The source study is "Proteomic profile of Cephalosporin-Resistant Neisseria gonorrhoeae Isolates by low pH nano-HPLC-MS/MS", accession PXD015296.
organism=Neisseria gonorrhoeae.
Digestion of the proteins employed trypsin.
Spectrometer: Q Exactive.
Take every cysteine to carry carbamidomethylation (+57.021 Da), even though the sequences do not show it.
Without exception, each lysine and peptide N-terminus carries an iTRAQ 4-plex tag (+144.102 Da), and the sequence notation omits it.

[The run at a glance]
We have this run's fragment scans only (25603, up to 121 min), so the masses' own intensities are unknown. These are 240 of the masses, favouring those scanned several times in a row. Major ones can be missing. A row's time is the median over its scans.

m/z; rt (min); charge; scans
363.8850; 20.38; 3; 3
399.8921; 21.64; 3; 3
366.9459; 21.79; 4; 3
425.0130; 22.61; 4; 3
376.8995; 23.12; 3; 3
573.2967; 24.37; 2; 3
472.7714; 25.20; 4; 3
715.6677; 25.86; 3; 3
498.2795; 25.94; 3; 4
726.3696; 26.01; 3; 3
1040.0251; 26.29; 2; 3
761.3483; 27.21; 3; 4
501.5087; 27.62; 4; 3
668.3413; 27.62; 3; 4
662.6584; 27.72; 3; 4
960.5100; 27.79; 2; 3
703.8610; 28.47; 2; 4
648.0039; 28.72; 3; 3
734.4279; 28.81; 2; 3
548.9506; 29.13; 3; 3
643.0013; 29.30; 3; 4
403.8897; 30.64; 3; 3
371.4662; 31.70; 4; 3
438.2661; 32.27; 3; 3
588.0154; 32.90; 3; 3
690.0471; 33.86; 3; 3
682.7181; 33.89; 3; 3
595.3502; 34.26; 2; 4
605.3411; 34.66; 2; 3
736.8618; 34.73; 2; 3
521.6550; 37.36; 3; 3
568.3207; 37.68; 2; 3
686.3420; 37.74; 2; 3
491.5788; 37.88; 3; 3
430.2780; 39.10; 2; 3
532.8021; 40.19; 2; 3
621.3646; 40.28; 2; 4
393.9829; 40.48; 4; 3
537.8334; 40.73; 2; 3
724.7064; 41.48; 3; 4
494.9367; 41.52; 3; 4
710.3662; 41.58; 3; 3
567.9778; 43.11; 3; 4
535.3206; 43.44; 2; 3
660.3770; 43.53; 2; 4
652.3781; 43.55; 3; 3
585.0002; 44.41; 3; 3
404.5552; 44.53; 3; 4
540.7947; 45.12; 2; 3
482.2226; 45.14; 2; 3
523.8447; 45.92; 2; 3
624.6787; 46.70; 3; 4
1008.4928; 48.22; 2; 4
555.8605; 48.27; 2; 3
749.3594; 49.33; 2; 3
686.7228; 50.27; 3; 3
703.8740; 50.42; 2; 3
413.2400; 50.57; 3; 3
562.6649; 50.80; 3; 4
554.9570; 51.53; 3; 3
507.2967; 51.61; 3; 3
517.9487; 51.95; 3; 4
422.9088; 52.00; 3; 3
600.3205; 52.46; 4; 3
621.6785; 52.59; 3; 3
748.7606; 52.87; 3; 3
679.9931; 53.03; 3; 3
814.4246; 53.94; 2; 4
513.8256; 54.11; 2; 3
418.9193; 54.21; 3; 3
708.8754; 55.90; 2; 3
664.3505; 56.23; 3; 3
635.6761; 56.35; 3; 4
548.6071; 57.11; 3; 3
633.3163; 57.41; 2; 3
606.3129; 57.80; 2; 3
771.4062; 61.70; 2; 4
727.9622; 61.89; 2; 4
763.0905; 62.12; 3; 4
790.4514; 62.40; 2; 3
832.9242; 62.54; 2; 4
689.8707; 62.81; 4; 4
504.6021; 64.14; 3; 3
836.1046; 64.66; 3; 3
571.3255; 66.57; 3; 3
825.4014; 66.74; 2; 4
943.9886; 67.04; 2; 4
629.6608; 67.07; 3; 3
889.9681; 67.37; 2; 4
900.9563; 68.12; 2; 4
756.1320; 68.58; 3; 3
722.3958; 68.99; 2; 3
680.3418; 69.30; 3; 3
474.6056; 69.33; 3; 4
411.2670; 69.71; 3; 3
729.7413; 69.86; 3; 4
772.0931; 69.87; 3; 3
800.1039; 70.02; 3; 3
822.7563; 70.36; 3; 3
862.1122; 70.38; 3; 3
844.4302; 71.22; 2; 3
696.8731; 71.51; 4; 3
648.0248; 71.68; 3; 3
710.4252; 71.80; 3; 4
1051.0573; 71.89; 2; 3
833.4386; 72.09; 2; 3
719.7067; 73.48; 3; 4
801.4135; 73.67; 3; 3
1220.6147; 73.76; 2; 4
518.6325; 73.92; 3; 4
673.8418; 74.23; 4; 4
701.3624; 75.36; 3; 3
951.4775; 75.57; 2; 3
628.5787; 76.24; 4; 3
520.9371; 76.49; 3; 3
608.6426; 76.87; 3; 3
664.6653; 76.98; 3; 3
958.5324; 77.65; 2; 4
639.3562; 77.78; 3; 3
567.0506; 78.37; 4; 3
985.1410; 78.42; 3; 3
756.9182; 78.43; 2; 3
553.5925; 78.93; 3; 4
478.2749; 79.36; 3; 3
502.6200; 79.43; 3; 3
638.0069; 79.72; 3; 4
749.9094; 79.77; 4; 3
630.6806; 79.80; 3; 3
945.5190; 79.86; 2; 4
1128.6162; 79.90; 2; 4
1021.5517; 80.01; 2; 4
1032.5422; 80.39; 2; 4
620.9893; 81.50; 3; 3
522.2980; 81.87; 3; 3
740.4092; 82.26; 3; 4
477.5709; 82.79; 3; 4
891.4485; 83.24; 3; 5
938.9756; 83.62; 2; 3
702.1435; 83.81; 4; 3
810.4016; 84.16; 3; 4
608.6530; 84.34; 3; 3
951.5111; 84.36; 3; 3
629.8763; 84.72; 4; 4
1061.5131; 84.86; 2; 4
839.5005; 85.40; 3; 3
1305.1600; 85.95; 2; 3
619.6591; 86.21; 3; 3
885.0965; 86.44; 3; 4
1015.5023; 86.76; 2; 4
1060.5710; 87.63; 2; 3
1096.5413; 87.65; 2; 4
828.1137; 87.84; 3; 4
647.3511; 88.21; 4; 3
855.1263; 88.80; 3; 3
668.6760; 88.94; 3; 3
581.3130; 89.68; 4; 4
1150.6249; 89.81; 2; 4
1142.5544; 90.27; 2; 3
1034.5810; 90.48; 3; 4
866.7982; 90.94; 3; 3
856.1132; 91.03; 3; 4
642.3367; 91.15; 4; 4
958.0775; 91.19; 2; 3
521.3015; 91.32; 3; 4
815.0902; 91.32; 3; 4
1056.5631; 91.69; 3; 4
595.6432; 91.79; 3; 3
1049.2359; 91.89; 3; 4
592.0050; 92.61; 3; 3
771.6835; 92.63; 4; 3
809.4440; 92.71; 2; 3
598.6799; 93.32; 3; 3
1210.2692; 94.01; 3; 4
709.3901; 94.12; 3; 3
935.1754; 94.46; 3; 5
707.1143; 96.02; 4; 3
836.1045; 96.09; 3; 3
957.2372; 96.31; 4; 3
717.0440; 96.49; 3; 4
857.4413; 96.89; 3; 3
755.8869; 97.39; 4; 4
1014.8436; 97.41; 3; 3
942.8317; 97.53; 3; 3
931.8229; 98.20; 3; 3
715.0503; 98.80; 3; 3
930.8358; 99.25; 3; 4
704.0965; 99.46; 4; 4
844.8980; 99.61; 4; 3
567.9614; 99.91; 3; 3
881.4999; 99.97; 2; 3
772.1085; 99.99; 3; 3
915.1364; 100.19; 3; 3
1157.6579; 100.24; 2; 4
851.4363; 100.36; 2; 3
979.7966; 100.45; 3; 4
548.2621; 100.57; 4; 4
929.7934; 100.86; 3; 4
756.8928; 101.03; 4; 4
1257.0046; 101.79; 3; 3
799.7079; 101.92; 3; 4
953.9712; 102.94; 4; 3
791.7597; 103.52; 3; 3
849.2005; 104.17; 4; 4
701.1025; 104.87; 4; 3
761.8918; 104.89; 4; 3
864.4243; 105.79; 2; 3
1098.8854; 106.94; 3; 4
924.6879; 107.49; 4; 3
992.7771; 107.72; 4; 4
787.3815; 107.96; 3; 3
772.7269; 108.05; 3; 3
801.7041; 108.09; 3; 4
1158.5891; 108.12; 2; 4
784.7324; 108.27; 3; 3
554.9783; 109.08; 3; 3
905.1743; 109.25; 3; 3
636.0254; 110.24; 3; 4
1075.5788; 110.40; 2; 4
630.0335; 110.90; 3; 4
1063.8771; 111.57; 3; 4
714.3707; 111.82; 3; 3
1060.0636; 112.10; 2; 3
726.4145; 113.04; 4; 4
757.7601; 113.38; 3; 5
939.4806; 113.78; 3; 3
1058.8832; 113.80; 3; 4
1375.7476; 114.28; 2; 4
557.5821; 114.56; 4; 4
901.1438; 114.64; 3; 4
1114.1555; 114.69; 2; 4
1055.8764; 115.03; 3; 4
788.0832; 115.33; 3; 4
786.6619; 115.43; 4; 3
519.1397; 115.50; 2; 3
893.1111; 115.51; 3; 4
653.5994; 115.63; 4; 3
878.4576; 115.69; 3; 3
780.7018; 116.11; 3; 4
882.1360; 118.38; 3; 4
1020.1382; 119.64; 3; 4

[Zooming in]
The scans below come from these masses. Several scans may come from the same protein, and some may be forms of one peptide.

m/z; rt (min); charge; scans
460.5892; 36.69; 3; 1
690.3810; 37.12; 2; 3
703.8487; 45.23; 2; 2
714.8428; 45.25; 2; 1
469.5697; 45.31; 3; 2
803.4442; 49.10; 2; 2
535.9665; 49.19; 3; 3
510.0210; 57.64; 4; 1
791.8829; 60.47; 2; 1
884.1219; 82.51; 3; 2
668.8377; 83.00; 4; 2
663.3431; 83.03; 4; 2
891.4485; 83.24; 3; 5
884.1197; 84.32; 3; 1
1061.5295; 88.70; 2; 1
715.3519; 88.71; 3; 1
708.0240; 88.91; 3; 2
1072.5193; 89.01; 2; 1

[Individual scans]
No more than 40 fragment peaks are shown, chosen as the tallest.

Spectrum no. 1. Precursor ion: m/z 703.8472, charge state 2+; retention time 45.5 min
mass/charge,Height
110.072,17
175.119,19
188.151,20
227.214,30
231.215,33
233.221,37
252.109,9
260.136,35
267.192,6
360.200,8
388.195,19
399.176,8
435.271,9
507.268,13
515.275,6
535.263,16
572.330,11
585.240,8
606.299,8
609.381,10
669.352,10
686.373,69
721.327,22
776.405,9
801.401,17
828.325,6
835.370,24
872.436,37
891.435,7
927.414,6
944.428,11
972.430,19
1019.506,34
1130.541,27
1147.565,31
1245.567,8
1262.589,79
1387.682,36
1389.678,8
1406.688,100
Identified fragments: y1+ at 175.119; y3+ at 435.271; y4+ at 572.330; y5+ at 686.373; y6+ at 801.401; y7+ at 872.436; y8+ at 1019.506; y9+ at 1147.565; b1+ at 260.136; b2+ at 388.195; b3+ at 535.263; b4+ at 606.299; b5+ at 721.327; b6+ at 835.370; b7+ at 972.430; y5-NH3+ at 669.352; y9-NH3+ at 1130.541; a2+ at 360.200; a3+ at 507.268; a7+ at 944.428; p+ at 1406.688; internal-NH at 252.109; internal-NHF at 399.176; immonium H at 110.072
Peptide candidates:
* DQFADNHFIR (99%)

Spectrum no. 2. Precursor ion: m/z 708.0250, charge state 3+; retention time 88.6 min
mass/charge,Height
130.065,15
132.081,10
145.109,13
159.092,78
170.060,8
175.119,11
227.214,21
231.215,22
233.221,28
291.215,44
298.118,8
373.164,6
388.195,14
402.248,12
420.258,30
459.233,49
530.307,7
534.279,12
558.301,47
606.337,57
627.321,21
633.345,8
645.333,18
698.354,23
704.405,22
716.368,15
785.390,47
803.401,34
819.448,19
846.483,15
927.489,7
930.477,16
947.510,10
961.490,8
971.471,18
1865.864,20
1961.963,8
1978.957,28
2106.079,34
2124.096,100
Identified fragments: y1+ at 291.215; y2+ at 420.258; y3+ at 606.337; y5+ at 819.448; y6+ at 947.510; b2+ at 388.195; b3+ at 459.233; b4+ at 558.301; b5+ at 645.333; b6+ at 716.368; b7+ at 803.401; y2-H2O+ at 402.248; y6-NH3+ at 930.477; b5-H2O+ at 627.321; b6-H2O+ at 698.354; b7-H2O+ at 785.390; b8-H2O+ at 971.471; a4+ at 530.307; internal-WW at 373.164; immonium W at 159.092; tag ion at 145.109
Peptide candidates:
* NEAVSASWWQNVWEK (99%)

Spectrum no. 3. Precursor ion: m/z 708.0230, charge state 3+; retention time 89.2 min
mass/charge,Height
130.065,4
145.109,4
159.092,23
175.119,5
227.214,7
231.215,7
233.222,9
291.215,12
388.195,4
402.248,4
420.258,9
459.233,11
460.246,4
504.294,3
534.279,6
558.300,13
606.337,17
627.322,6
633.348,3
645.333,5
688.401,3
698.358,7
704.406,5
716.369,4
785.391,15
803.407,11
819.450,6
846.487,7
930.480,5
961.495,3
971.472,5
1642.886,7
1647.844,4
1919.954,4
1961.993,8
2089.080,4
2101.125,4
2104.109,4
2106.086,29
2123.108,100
Same precursor as scan 2. Shared peaks include that scan's b4+, b5+, b6+, b7+, y1+, y2+, y3+ and y5+.
Identified fragments: y1+ at 291.215; y2+ at 420.258; y3+ at 606.337; y5+ at 819.450; b2+ at 388.195; b3+ at 459.233; b4+ at 558.300; b5+ at 645.333; b6+ at 716.369; b7+ at 803.407; y2-H2O+ at 402.248; y6-NH3+ at 930.480; b5-H2O+ at 627.322; b6-H2O+ at 698.358; b7-H2O+ at 785.391; b8-H2O+ at 971.472; immonium W at 159.092; tag ion at 145.109
Peptide candidates:
* NEAVSASWWQNVWEK (99%)

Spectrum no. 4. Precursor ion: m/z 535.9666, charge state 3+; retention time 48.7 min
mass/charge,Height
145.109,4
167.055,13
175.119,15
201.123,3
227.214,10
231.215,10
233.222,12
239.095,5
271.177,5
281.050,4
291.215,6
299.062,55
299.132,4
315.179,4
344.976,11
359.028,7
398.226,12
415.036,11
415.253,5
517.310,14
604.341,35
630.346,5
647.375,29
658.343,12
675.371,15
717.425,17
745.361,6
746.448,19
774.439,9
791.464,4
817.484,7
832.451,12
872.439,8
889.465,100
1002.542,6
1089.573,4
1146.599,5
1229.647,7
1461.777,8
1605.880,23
Identified fragments: y1+ at 175.119; y5+ at 517.310; y6+ at 604.341; y7+ at 717.425; y8+ at 832.451; b2+ at 415.253; b4+ at 675.371; b5+ at 774.439; b6+ at 889.465; b7+ at 1002.542; b8+ at 1089.573; b9+ at 1146.599; y2-NH3+ at 271.177; b2-NH3+ at 398.226; b4-NH3+ at 658.343; b6-NH3+ at 872.439; b10-H2O+ at 1229.647; a4+ at 647.375; p+ at 1605.880; internal-IS at 201.123; tag ion at 145.109
Peptide candidates:
* NRPYVDISGTALR (99%)

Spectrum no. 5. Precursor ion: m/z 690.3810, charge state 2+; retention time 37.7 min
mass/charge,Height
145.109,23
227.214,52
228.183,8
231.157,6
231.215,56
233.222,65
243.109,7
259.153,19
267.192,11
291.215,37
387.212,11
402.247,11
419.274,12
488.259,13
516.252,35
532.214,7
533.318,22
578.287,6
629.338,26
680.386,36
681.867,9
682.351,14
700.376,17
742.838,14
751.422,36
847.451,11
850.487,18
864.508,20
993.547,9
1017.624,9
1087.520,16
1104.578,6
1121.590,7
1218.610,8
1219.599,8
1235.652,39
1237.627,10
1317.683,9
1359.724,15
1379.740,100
Identified fragments: y1+ at 291.215; y2+ at 419.274; y3+ at 533.318; y4+ at 680.386; y5+ at 751.422; y6+ at 864.508; y7+ at 993.547; b1+ at 259.153; b2+ at 387.212; b3+ at 516.252; b4+ at 629.338; b5+ at 700.376; b6+ at 847.451; y2-NH3+ at 402.247; y8-NH3+ at 1104.578; a1+ at 231.157; a3+ at 488.259; p-NH3++ at 681.867; internal-NQ at 243.109; tag ion at 145.109
Peptide candidates:
* NQELAFNQK (99%)

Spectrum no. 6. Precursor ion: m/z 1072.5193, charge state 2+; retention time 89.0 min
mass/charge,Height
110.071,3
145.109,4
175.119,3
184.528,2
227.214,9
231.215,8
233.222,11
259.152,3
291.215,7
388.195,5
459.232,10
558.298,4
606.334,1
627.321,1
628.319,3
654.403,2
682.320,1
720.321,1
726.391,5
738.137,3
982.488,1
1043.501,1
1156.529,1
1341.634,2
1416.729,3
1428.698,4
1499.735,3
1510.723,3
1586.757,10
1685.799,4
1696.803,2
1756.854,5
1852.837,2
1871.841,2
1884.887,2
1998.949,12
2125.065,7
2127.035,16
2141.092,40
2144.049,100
Relative to scan 2, this peptide measures about 21.97 Da heavier. Recurring here: scan 2's b2+, b3+, b4+ and y1+. Shifted by that mass: scan 2's y3+ to 628.319.
Identified fragments: y1+ at 291.215; y3+ at 628.319; y8+ at 1341.634; y9+ at 1428.698; y10+ at 1499.735; y11+ at 1586.757; y12+ at 1685.799; y13+ at 1756.854; b1+ at 259.152; b2+ at 388.195; b3+ at 459.232; b4+ at 558.298; b5-H2O+ at 627.321; p+ at 2144.049; tag ion at 145.109
Peptide candidates:
* NEAVSASWWQNVWEK and a sodium ion in place of a proton (+21.982 Da), position not fixed by the fragments (90%)

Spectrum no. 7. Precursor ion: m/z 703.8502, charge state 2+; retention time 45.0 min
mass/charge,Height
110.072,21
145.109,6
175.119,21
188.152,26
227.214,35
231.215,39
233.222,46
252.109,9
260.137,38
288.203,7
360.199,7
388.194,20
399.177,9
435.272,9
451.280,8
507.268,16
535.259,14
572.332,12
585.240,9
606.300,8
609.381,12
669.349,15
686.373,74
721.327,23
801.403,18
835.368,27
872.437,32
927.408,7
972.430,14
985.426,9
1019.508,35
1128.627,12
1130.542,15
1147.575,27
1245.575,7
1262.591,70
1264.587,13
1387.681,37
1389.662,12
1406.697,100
The same precursor as scan 1. Shared peaks include that scan's y1+, y3+, y4+, y5+, y6+, y7+, y8+ and y9+.
Identified fragments: y1+ at 175.119; y2+ at 288.203; y3+ at 435.272; y4+ at 572.332; y5+ at 686.373; y6+ at 801.403; y7+ at 872.437; y8+ at 1019.508; y9+ at 1147.575; b1+ at 260.137; b2+ at 388.194; b3+ at 535.259; b4+ at 606.300; b5+ at 721.327; b6+ at 835.368; b7+ at 972.430; y5-NH3+ at 669.349; y9-NH3+ at 1130.542; a2+ at 360.199; a3+ at 507.268; p+ at 1406.697; internal-NH at 252.109; internal-NHF at 399.177; immonium H at 110.072; tag ion at 145.109
Peptide candidates:
* DQFADNHFIR (99%)

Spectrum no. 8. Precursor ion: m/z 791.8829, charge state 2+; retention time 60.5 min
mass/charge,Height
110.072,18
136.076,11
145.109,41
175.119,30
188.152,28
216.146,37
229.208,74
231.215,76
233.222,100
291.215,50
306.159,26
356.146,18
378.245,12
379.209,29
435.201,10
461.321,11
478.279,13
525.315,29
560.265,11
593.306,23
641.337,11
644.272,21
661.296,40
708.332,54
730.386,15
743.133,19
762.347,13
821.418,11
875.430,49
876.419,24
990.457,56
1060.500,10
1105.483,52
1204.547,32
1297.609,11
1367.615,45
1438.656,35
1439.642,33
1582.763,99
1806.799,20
Identified fragments: y1+ at 175.119; y2+ at 306.159; y3+ at 435.201; y5+ at 661.296; y6+ at 762.347; y7+ at 875.430; y8+ at 990.457; y9+ at 1105.483; y10+ at 1204.547; y11+ at 1367.615; b1+ at 216.146; b2+ at 379.209; b3+ at 478.279; b4+ at 593.306; b5+ at 708.332; b6+ at 821.418; y5-NH3+ at 644.272; a1+ at 188.152; p+ at 1582.763; internal-PEE at 356.146; immonium Y at 136.076; tag ion at 145.109
Peptide candidates:
* AYVDDLTPEEMR (99%)

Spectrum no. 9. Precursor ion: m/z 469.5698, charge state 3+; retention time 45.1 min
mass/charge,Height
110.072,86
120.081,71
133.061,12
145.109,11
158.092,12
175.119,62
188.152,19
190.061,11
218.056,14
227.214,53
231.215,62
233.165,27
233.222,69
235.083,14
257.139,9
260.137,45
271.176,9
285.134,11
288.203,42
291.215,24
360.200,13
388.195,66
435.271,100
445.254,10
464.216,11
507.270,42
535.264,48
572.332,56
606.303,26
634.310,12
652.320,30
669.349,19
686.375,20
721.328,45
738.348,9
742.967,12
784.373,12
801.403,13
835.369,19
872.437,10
The same neutral mass as scan 7, at another charge and at about the same time. Shared peaks include that scan's b6+, y1+, y2+, y3+, y4+, y5+, y6+ and y7+.
Identified fragments: y1+ at 175.119; y2+ at 288.203; y3+ at 435.271; y4+ at 572.332; y5+ at 686.375; y6+ at 801.403; y7+ at 872.437; b1+ at 260.137; b2+ at 388.195; b3+ at 535.264; b4+ at 606.303; b5+ at 721.328; b6+ at 835.369; y1-NH3+ at 158.092; y2-NH3+ at 271.176; y5-NH3+ at 669.349; y6-NH3+ at 784.373; a2+ at 360.200; a3+ at 507.270; internal-HF-CO at 257.139; internal-HF at 285.134; immonium H at 110.072; immonium F at 120.081; tag ion at 145.109
Peptide candidates:
* DQFADNHFIR (99%)

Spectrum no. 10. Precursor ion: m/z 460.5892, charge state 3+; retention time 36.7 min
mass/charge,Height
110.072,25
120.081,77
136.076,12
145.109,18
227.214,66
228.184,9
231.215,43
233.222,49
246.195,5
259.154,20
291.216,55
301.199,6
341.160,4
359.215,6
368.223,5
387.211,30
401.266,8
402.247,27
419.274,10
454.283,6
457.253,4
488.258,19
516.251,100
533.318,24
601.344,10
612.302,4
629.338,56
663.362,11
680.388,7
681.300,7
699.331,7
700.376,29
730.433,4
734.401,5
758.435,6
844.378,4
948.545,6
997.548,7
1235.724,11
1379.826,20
The same neutral mass as scan 5, at another charge. Shared peaks include that scan's b2+, b3+, b4+, b5+, y1+, y2+, y3+ and y4+.
Identified fragments: y1+ at 291.216; y2+ at 419.274; y3+ at 533.318; y4+ at 680.388; b1+ at 259.154; b2+ at 387.211; b3+ at 516.251; b4+ at 629.338; b5+ at 700.376; y2-H2O+ at 401.266; y2-NH3+ at 402.247; y4-NH3+ at 663.362; y5-NH3+ at 734.401; a2+ at 359.215; a3+ at 488.258; a4+ at 601.344; immonium F at 120.081; tag ion at 145.109
Peptide candidates:
* NQELAFNQK (99%)

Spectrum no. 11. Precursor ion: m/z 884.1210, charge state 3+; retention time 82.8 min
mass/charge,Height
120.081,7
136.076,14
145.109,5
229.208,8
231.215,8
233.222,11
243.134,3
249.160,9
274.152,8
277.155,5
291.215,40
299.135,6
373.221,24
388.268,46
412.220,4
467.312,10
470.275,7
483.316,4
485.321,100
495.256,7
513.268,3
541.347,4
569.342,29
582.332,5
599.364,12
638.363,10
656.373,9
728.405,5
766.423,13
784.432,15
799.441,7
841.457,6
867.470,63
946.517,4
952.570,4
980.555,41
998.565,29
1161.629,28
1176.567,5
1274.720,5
Identified fragments: y1+ at 291.215; y2+ at 388.268; y3+ at 485.321; y4+ at 599.364; y5+ at 728.405; y6+ at 799.441; y7+ at 946.517; y9+ at 1176.567; b1+ at 274.152; b2+ at 373.221; b3+ at 470.275; b4+ at 569.342; b5+ at 656.373; b6+ at 784.432; b8+ at 998.565; b9+ at 1161.629; b10+ at 1274.720; y3-H2O+ at 467.312; y4-NH3+ at 582.332; b5-H2O+ at 638.363; b6-H2O+ at 766.423; b7-H2O+ at 867.470; b8-H2O+ at 980.555; a4+ at 541.347; internal-IE at 243.134; internal-IY-CO at 249.160; internal-IY at 277.155; internal-PVSQ at 412.220; internal-PVSQT at 513.268; immonium F at 120.081; immonium Y at 136.076; tag ion at 145.109
Peptide candidates:
* EVPVSQTIYIEADDFAENPPK (99%)

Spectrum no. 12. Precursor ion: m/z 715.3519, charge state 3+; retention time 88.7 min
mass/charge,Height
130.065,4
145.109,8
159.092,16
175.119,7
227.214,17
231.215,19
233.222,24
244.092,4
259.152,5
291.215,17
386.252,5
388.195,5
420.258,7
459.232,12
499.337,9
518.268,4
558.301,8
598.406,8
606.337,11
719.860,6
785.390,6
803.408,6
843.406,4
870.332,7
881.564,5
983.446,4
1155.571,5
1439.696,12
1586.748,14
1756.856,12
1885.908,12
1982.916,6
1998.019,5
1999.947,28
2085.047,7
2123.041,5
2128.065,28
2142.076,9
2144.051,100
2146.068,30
The same neutral mass and time as scan 6, whose b2+, b3+, b4+, y11+ and y13+ recur. So it is probably the same peptide, although on its own this scan gives no match.
Identified fragments: no assignments
Peptide candidates: unidentified

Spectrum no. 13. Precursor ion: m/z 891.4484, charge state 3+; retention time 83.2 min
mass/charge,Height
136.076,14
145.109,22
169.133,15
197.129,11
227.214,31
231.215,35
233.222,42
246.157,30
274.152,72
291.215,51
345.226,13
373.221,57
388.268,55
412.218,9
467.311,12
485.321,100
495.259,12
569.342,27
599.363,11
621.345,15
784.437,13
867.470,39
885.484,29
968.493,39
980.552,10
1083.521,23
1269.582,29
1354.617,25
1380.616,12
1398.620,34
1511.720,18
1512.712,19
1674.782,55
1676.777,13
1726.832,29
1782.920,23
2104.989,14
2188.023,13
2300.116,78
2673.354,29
Against scan 11, the neutral mass is about 21.98 Da heavier. The peaks in common include that scan's b1+, b2+, b4+, b6+, y1+, y2+, y3+ and y4+.
Identified fragments: y1+ at 291.215; y2+ at 388.268; y3+ at 485.321; y4+ at 599.363; y8+ at 1083.521; y10+ at 1269.582; y11+ at 1398.620; y12+ at 1511.720; y13+ at 1674.782; y19+ at 2300.116; b1+ at 274.152; b2+ at 373.221; b4+ at 569.342; b6+ at 784.437; b7+ at 885.484; b14+ at 1726.832; b18+ at 2188.023; y3-H2O+ at 467.311; y11-H2O+ at 1380.616; b7-H2O+ at 867.470; b8-H2O+ at 980.552; a1+ at 246.157; a2+ at 345.226; internal-VP-CO at 169.133; internal-VP at 197.129; internal-PVSQ at 412.218; immonium Y at 136.076; tag ion at 145.109; y12+ isotope at 1512.712
Peptide candidates:
* EVPVSQTIYIEADDFAENPPK with a sodium ion in place of a proton (+21.982 Da); the site is not settled (90%)

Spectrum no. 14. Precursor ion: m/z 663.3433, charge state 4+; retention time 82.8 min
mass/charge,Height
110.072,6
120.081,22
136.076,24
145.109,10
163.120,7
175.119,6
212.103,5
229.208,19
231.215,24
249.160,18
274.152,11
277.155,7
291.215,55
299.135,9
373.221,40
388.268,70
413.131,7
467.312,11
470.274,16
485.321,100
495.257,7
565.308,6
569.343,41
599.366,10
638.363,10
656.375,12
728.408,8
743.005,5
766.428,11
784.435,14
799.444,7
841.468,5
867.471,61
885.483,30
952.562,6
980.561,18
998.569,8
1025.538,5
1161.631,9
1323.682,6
The same neutral mass as scan 11, in a different charge state and at about the same time. Shared peaks include scan 11's b8+, b9+, y1+, y2+, y3+, y4+, y5+ and y6+.
Identified fragments: y1+ at 291.215; y2+ at 388.268; y3+ at 485.321; y4+ at 599.366; y5+ at 728.408; y6+ at 799.444; b1+ at 274.152; b2+ at 373.221; b3+ at 470.274; b4+ at 569.343; b5+ at 656.375; b6+ at 784.435; b7+ at 885.483; b8+ at 998.569; b9+ at 1161.631; y3-H2O+ at 467.312; b5-H2O+ at 638.363; b6-H2O+ at 766.428; b7-H2O+ at 867.471; b8-H2O+ at 980.561; internal-NP at 212.103; internal-IY-CO at 249.160; internal-IY at 277.155; immonium F at 120.081; immonium Y at 136.076; tag ion at 145.109
Peptide candidates:
* EVPVSQTIYIEADDFAENPPK (99%)

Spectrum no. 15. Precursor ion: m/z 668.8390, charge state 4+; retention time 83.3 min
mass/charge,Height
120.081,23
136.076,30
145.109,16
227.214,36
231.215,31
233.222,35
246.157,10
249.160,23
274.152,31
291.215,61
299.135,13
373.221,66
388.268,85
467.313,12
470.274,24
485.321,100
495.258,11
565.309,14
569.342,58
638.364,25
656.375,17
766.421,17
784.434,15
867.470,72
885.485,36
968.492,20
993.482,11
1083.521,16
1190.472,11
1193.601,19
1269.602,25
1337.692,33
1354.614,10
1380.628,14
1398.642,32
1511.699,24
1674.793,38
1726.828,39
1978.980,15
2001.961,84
Same neutral mass as scan 13, at another charge and at about the same time. The peaks in common include scan 13's b4+, b6+, b7+, b14+, y1+, y2+, y3+ and y8+.
Identified fragments: y1+ at 291.215; y2+ at 388.268; y3+ at 485.321; y8+ at 1083.521; b1+ at 274.152; b2+ at 373.221; b3+ at 470.274; b4+ at 569.342; b5+ at 656.375; b6+ at 784.434; b7+ at 885.485; b14+ at 1726.828; y3-H2O+ at 467.313; y11-H2O+ at 1380.628; b5-H2O+ at 638.364; b6-H2O+ at 766.421; b7-H2O+ at 867.470; a1+ at 246.157; immonium F at 120.081; immonium Y at 136.076; tag ion at 145.109
Peptide candidates:
* EVPVSQTIYIEADDFAENPPK, carrying a sodium ion in place of a proton (+21.982 Da) at an undetermined site (90%)

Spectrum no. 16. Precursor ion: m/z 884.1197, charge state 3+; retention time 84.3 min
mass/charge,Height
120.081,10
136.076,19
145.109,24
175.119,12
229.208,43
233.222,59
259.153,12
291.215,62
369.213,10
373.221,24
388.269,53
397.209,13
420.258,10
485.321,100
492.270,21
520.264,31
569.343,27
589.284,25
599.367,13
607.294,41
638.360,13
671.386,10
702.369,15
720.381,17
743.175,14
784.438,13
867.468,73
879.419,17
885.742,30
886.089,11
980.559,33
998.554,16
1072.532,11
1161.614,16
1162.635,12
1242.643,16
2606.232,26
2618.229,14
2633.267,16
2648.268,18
The same precursor as scan 11, but 2 min later. The peaks in common include scan 11's b2+, b4+, b6+, y1+, y2+, y3+ and y4+.
Identified fragments: y1+ at 291.215; y2+ at 388.269; y3+ at 485.321; y4+ at 599.367; b2+ at 373.221; b4+ at 569.343; b6+ at 784.438; b5-H2O+ at 638.360; b7-H2O+ at 867.468; b8-H2O+ at 980.559; immonium F at 120.081; immonium Y at 136.076; tag ion at 145.109
Peptide candidates:
* EVPVSQTIYIEADDFAENPPK (90%)

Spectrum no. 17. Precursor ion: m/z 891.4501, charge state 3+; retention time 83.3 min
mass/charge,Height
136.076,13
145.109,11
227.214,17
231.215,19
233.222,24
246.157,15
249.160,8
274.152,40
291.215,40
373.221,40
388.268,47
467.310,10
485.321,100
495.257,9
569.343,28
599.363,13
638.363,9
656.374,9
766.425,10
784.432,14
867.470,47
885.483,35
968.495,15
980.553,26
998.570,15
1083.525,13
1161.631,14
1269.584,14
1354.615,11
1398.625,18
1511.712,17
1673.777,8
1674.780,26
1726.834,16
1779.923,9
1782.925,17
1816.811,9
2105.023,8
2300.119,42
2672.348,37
Identified fragments: no assignments
Peptide candidates: no reliable match

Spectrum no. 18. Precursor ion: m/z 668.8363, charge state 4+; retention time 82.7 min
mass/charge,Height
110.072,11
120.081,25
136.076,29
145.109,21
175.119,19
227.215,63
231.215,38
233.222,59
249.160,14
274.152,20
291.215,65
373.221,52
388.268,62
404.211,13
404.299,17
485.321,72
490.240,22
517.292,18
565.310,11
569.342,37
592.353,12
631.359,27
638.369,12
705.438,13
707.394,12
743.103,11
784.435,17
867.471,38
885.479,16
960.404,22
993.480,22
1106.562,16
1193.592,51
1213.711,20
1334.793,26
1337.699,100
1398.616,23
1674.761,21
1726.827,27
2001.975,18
The same neutral mass as scan 13, at another charge and at about the same time. Shared peaks include scan 13's b6+, b7+, b14+, y1+, y2+, y3+, y11+ and y13+.
Identified fragments: y1+ at 291.215; y2+ at 388.268; y3+ at 485.321; y11+ at 1398.616; y13+ at 1674.761; b1+ at 274.152; b2+ at 373.221; b4+ at 569.342; b6+ at 784.435; b7+ at 885.479; b14+ at 1726.827; b5-H2O+ at 638.369; b7-H2O+ at 867.471; immonium F at 120.081; immonium Y at 136.076; tag ion at 145.109
Peptide candidates:
* EVPVSQTIYIEADDFAENPPK with a sodium ion in place of a proton (+21.982 Da); the site is not settled (90%)

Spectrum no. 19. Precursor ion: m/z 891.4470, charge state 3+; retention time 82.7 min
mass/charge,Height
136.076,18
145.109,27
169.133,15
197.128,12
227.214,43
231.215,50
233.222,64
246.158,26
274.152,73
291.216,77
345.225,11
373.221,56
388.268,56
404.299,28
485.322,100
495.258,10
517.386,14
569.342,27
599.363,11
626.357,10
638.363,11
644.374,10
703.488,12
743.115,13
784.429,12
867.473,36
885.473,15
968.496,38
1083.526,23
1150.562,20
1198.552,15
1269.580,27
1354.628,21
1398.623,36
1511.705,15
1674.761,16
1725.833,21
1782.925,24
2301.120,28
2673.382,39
The same neutral mass as scan 18, in a different charge state and at about the same time. A modification may sit on another residue here, which would move the fragments between the two sites. The peaks in common include that scan's b4+, b6+, b7+, y1+, y2+, y3+, y11+ and y13+.
Identified fragments: y1+ at 291.216; y2+ at 388.268; y3+ at 485.322; y4+ at 599.363; y7+ at 968.496; y8+ at 1083.526; y9+ at 1198.552; y10+ at 1269.580; y11+ at 1398.623; y12+ at 1511.705; y13+ at 1674.761; y19++ at 1150.562; b1+ at 274.152; b2+ at 373.221; b4+ at 569.342; b6+ at 784.429; b7+ at 885.473; b5-H2O+ at 638.363; b7-H2O+ at 867.473; a1+ at 246.158; a2+ at 345.225; internal-VP-CO at 169.133; internal-VP at 197.128; immonium Y at 136.076; tag ion at 145.109
Peptide candidates:
* EVPVSQTIYIEADDFAENPPK, carrying a sodium ion in place of a proton (+21.982 Da) at an undetermined site (90%)

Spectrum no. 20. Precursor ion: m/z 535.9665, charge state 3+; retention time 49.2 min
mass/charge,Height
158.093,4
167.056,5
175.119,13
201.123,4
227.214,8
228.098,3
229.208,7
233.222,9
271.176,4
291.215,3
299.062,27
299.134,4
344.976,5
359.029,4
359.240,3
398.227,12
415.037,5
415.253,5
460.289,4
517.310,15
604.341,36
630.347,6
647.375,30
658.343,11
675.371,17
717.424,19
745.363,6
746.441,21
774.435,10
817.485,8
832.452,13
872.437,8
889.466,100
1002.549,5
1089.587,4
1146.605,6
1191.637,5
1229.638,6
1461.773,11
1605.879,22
Same precursor as scan 4. Recurring here: that scan's b7+, b8+, b9+, y1+, y5+, y6+, y7+ and y8+.
Identified fragments: y1+ at 175.119; y3+ at 359.240; y4+ at 460.289; y5+ at 517.310; y6+ at 604.341; y7+ at 717.424; y8+ at 832.452; y11+ at 1191.637; b2+ at 415.253; b4+ at 675.371; b5+ at 774.435; b6+ at 889.466; b7+ at 1002.549; b8+ at 1089.587; b9+ at 1146.605; y1-NH3+ at 158.093; y2-NH3+ at 271.176; b2-NH3+ at 398.227; b4-NH3+ at 658.343; b6-NH3+ at 872.437; b10-H2O+ at 1229.638; a4+ at 647.375; a5+ at 746.441; p+ at 1605.879; internal-IS at 201.123
Peptide candidates:
* NRPYVDISGTALR (99%)

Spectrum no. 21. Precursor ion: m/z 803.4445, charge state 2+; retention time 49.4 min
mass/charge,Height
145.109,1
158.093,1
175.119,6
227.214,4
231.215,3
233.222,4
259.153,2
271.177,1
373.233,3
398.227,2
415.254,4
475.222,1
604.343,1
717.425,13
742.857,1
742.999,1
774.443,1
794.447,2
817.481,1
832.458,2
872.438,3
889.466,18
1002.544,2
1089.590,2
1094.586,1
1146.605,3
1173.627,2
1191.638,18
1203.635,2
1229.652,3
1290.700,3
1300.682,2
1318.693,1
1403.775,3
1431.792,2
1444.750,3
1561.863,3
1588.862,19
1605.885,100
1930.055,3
Same neutral mass as scan 20, in a different charge state and at about the same time. Recurring here: scan 20's b7+, b8+, b9+, y1+, y6+, y7+, y8+ and y11+.
Identified fragments: y1+ at 175.119; y6+ at 604.343; y7+ at 717.425; y8+ at 832.458; y10+ at 1094.586; y11+ at 1191.638; b1+ at 259.153; b2+ at 415.254; b5+ at 774.443; b6+ at 889.466; b7+ at 1002.544; b8+ at 1089.590; b9+ at 1146.605; b11+ at 1318.693; y1-NH3+ at 158.093; y2-NH3+ at 271.177; y11-H2O+ at 1173.627; b2-NH3+ at 398.227; b6-NH3+ at 872.438; b10-H2O+ at 1229.652; b11-H2O+ at 1300.682; a11+ at 1290.700; p-H2O++ at 794.447; p+ at 1605.885; internal-PYVD at 475.222; tag ion at 145.109
Peptide candidates:
* NRPYVDISGTALR (99%)

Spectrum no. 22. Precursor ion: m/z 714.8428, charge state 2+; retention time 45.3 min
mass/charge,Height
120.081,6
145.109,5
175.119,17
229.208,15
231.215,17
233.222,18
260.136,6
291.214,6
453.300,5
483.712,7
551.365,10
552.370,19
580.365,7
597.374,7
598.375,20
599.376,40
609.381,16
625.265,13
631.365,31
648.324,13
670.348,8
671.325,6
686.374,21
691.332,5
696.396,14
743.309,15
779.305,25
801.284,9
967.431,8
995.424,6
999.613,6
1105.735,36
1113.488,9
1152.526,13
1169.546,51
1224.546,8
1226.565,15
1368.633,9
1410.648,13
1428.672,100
Identified fragments: y1+ at 175.119; y5+ at 686.374; y9+ at 1169.546; b1+ at 260.136; b5+ at 743.309; y9-NH3+ at 1152.526; p+ at 1428.672; immonium F at 120.081; tag ion at 145.109
Peptide candidates:
* DQFADNHFIR with a sodium ion in place of a proton (+21.982 Da) (unlocalised) (30%)

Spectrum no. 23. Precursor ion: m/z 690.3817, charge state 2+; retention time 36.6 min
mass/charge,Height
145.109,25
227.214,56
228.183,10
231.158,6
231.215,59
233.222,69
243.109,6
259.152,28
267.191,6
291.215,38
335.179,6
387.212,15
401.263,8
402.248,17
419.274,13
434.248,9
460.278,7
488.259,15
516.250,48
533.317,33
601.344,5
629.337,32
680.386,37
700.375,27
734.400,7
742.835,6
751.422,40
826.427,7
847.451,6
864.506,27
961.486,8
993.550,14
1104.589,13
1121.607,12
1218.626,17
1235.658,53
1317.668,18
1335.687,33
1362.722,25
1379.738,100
Same precursor as scan 5. Shared peaks include scan 5's b6+, y1+, y2+, y3+, y4+, y5+, y6+ and y7+.
Identified fragments: y1+ at 291.215; y2+ at 419.274; y3+ at 533.317; y4+ at 680.386; y5+ at 751.422; y6+ at 864.506; y7+ at 993.550; y8+ at 1121.607; b1+ at 259.152; b2+ at 387.212; b3+ at 516.250; b4+ at 629.337; b5+ at 700.375; b6+ at 847.451; b7+ at 961.486; y2-H2O+ at 401.263; y2-NH3+ at 402.248; y5-NH3+ at 734.400; y8-NH3+ at 1104.589; a1+ at 231.158; a3+ at 488.259; a4+ at 601.344; internal-NQ at 243.109; tag ion at 145.109
Peptide candidates:
* NQELAFNQK (99%)

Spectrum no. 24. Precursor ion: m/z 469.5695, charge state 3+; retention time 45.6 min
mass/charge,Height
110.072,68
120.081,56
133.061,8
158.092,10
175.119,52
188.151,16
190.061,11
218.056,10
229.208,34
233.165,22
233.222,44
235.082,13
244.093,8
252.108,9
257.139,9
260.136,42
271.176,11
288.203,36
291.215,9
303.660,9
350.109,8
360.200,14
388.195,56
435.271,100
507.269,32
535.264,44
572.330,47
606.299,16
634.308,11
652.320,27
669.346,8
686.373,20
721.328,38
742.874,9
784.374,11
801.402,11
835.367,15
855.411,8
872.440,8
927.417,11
The same neutral mass as scan 7, in a different charge state. Shared peaks include scan 7's b6+, y1+, y2+, y3+, y4+, y5+, y6+ and y7+.
Identified fragments: y1+ at 175.119; y2+ at 288.203; y3+ at 435.271; y4+ at 572.330; y5+ at 686.373; y6+ at 801.402; y7+ at 872.440; b1+ at 260.136; b2+ at 388.195; b3+ at 535.264; b4+ at 606.299; b5+ at 721.328; b6+ at 835.367; y1-NH3+ at 158.092; y2-NH3+ at 271.176; y5-NH3+ at 669.346; y6-NH3+ at 784.374; y7-NH3+ at 855.411; a2+ at 360.200; a3+ at 507.269; internal-NH at 252.108; immonium H at 110.072; immonium F at 120.081
Peptide candidates:
* DQFADNHFIR (99%)

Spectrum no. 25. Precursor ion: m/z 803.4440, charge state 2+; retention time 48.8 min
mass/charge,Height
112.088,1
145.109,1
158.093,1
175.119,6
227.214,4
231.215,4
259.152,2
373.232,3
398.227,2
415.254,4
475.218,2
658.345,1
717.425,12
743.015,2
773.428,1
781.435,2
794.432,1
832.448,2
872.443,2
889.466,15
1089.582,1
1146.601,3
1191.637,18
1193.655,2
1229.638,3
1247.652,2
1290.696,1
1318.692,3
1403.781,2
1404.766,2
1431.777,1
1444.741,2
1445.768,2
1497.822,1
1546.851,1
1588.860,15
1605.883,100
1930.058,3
The same precursor as scan 21. Shared peaks include that scan's b6+, b8+, b9+, b11+, y1+, y7+, y8+ and y11+.
Identified fragments: y1+ at 175.119; y7+ at 717.425; y8+ at 832.448; y11+ at 1191.637; b1+ at 259.152; b2+ at 415.254; b6+ at 889.466; b8+ at 1089.582; b9+ at 1146.601; b10+ at 1247.652; b11+ at 1318.692; b12+ at 1431.777; y1-NH3+ at 158.093; b2-NH3+ at 398.227; b4-NH3+ at 658.345; b6-NH3+ at 872.443; b10-H2O+ at 1229.638; a11+ at 1290.696; a12+ at 1403.781; p+ at 1605.883; internal-PYVD at 475.218; immonium R-NH3 at 112.088; tag ion at 145.109
Peptide candidates:
* NRPYVDISGTALR (99%)

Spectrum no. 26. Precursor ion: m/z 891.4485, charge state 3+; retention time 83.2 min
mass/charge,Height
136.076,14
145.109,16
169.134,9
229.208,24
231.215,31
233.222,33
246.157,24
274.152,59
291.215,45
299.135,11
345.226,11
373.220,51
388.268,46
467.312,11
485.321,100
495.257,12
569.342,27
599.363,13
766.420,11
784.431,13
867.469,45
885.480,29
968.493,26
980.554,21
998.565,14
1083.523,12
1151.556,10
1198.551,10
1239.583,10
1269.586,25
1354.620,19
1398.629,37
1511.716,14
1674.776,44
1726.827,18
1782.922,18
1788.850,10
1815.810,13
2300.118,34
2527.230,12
The same precursor as scan 13 and at about the same time. A modification may sit on another residue here, which would move the fragments between the two sites. Shared peaks include scan 13's y2+, y3+, y4+, y10+, y11+, y12+, y13+ and y19+.
Identified fragments: y1+ at 291.215; y2+ at 388.268; y3+ at 485.321; y4+ at 599.363; y9+ at 1198.551; y10+ at 1269.586; y11+ at 1398.629; y12+ at 1511.716; y13+ at 1674.776; y19+ at 2300.118; b1+ at 274.152; b2+ at 373.220; b4+ at 569.342; b6+ at 784.431; b7+ at 885.480; b8+ at 998.565; b14+ at 1726.827; y3-H2O+ at 467.312; b6-H2O+ at 766.420; b7-H2O+ at 867.469; b8-H2O+ at 980.554; a1+ at 246.157; a2+ at 345.226; immonium Y at 136.076; tag ion at 145.109
Peptide candidates:
* EVPVSQTIYIEADDFAENPPK with a sodium ion in place of a proton (+21.982 Da); the site is not settled (90%)

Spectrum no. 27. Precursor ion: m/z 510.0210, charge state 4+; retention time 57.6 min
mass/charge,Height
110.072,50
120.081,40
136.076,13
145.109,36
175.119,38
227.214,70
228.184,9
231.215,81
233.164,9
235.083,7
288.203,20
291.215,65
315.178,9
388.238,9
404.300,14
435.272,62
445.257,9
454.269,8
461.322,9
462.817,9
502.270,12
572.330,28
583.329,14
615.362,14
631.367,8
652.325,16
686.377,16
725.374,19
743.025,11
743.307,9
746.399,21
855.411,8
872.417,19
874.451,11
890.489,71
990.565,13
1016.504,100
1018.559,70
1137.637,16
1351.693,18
Relative to scan 9, the neutral mass is about 630.37 Da heavier. The peaks in common include scan 9's y1+, y2+, y3+, y4+ and y5+. Shifted by that mass: scan 9's b2+ to 1018.559 (b6+ here), b5+ to 1351.693 (b9+ here).
Identified fragments: y1+ at 175.119; y2+ at 288.203; y3+ at 435.272; y4+ at 572.330; y5+ at 686.377; b4++ at 388.238; b6+ at 1018.559; b9+ at 1351.693; y7-NH3+ at 855.411; a6+ at 990.565; internal-LNKD at 615.362; immonium H at 110.072; immonium F at 120.081; tag ion at 145.109
Peptide candidates:
* MLNKDQFADNHFIR (99%)

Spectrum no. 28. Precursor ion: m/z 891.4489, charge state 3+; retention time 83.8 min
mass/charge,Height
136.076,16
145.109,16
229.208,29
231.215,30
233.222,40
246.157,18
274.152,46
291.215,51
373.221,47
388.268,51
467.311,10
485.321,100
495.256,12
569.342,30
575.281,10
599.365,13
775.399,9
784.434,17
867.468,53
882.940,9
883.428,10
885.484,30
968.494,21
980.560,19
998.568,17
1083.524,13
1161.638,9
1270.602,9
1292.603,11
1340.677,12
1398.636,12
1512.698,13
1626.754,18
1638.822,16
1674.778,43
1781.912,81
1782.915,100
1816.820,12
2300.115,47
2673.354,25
The same precursor as scan 26. A modification may sit on another residue here, which would move the fragments between the two sites. Shared peaks include scan 26's b8+, y1+, y2+, y3+, y4+, y11+, y13+ and y19+.
Identified fragments: y1+ at 291.215; y2+ at 388.268; y3+ at 485.321; y4+ at 599.365; y7+ at 968.494; y8+ at 1083.524; y11+ at 1398.636; y13+ at 1674.778; y19+ at 2300.115; b1+ at 274.152; b2+ at 373.221; b4+ at 569.342; b6+ at 784.434; b7+ at 885.484; b8+ at 998.568; b9+ at 1161.638; y3-H2O+ at 467.311; b7-H2O+ at 867.468; b8-H2O+ at 980.560; a1+ at 246.157; immonium Y at 136.076; tag ion at 145.109
Peptide candidates:
* EVPVSQTIYIEADDFAENPPK with a sodium ion in place of a proton (+21.982 Da); the site is not settled (90%)

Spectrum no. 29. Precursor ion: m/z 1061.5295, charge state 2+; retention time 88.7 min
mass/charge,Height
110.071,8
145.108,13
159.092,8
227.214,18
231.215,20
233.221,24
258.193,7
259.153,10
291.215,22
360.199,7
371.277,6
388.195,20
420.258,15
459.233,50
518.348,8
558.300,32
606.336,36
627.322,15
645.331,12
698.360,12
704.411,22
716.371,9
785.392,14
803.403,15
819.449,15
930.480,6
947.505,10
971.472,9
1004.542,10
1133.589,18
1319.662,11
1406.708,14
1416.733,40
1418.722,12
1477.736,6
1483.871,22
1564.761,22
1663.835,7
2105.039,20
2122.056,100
Same neutral mass as scan 3, at another charge and at about the same time. Shared peaks include that scan's b4+, b5+, b6+, b7+, y1+, y2+, y3+ and y5+.
Identified fragments: y1+ at 291.215; y2+ at 420.258; y3+ at 606.336; y5+ at 819.449; y6+ at 947.505; y7+ at 1133.589; y8+ at 1319.662; y9+ at 1406.708; y10+ at 1477.736; y11+ at 1564.761; y12+ at 1663.835; b1+ at 259.153; b2+ at 388.195; b3+ at 459.233; b4+ at 558.300; b5+ at 645.331; b6+ at 716.371; b7+ at 803.403; y6-NH3+ at 930.480; b5-H2O+ at 627.322; b6-H2O+ at 698.360; b7-H2O+ at 785.392; b8-H2O+ at 971.472; a2+ at 360.199; p+ at 2122.056; immonium W at 159.092; tag ion at 145.108
Peptide candidates:
* NEAVSASWWQNVWEK (99%)
Probably co-isolated: LLFADPTVDESTGQITLR/2 at m/z 1060.57, with b2+ at 371.277; b3+ at 518.348; b5+ at 704.411; y9+ at 1004.542; y13+ at 1416.733

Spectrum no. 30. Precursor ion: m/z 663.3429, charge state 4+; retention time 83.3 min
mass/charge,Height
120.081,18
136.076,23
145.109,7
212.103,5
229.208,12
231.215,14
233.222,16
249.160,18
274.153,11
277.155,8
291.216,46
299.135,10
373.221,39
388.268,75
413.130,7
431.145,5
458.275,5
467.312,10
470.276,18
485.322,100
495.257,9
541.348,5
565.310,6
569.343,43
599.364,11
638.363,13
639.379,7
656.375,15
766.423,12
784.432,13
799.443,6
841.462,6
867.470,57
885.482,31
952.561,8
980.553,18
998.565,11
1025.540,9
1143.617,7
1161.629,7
Same neutral mass as scan 11, in a different charge state. The peaks in common include that scan's b6+, b8+, b9+, y1+, y2+, y3+, y4+ and y6+.
Identified fragments: y1+ at 291.216; y2+ at 388.268; y3+ at 485.322; y4+ at 599.364; y6+ at 799.443; b1+ at 274.153; b2+ at 373.221; b3+ at 470.276; b4+ at 569.343; b5+ at 656.375; b6+ at 784.432; b7+ at 885.482; b8+ at 998.565; b9+ at 1161.629; y3-H2O+ at 467.312; b5-H2O+ at 638.363; b6-H2O+ at 766.423; b7-H2O+ at 867.470; b8-H2O+ at 980.553; b9-H2O+ at 1143.617; a4+ at 541.348; internal-NP at 212.103; internal-IY-CO at 249.160; internal-IY at 277.155; internal-EADD at 431.145; immonium F at 120.081; immonium Y at 136.076; tag ion at 145.109
Peptide candidates:
* EVPVSQTIYIEADDFAENPPK (99%)

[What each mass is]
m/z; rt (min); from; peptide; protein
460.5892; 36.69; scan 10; NQELAFNQK; hemX
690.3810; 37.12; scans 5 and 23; NQELAFNQK; hemX
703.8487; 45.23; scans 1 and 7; DQFADNHFIR; glnS
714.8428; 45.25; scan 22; DQFADNHFIR with a sodium ion in place of a proton (+21.982 Da); the site is not settled (only a guess); glnS, if the peptide is right
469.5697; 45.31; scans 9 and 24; DQFADNHFIR; glnS
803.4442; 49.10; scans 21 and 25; NRPYVDISGTALR; hemX
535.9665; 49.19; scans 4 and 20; NRPYVDISGTALR; hemX
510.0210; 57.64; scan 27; MLNKDQFADNHFIR; glnS
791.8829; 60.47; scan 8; AYVDDLTPEEMR; glnS
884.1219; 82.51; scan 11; EVPVSQTIYIEADDFAENPPK; glnS
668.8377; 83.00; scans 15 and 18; EVPVSQTIYIEADDFAENPPK with a sodium ion in place of a proton (+21.982 Da) (unlocalised); glnS
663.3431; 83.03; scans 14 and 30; EVPVSQTIYIEADDFAENPPK; glnS
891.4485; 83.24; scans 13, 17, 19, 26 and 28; EVPVSQTIYIEADDFAENPPK and a sodium ion in place of a proton (+21.982 Da), position not fixed by the fragments; glnS
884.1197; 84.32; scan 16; EVPVSQTIYIEADDFAENPPK; glnS
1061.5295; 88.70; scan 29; NEAVSASWWQNVWEK; hemX
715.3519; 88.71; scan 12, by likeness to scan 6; NEAVSASWWQNVWEK with a sodium ion in place of a proton (+21.982 Da); the site is not settled; hemX
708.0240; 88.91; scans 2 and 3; NEAVSASWWQNVWEK; hemX
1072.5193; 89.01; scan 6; NEAVSASWWQNVWEK + a sodium ion in place of a proton (+21.982 Da) (site open); hemX

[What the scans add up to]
- Scans 1, 7, 8, 9, 11, 13, 14, 15, 16, 18, 19, 24, 26, 27, 28 and 30: 4 peptides of Glutamine--tRNA ligase (glnS, Q5F7G0). These scans cover residues 1-14, 121-132 and 383-403 of its 562 residues. Scan 22 may belong here too.
- Scans 2, 3, 4, 5, 6, 10, 20, 21, 23, 25 and 29: 3 peptides of Uroporphyrin-III C-methyltransferase (hemX, A0A1D3E8U2). These scans cover residues 81-89, 209-221 and 248-262 of its 444 residues.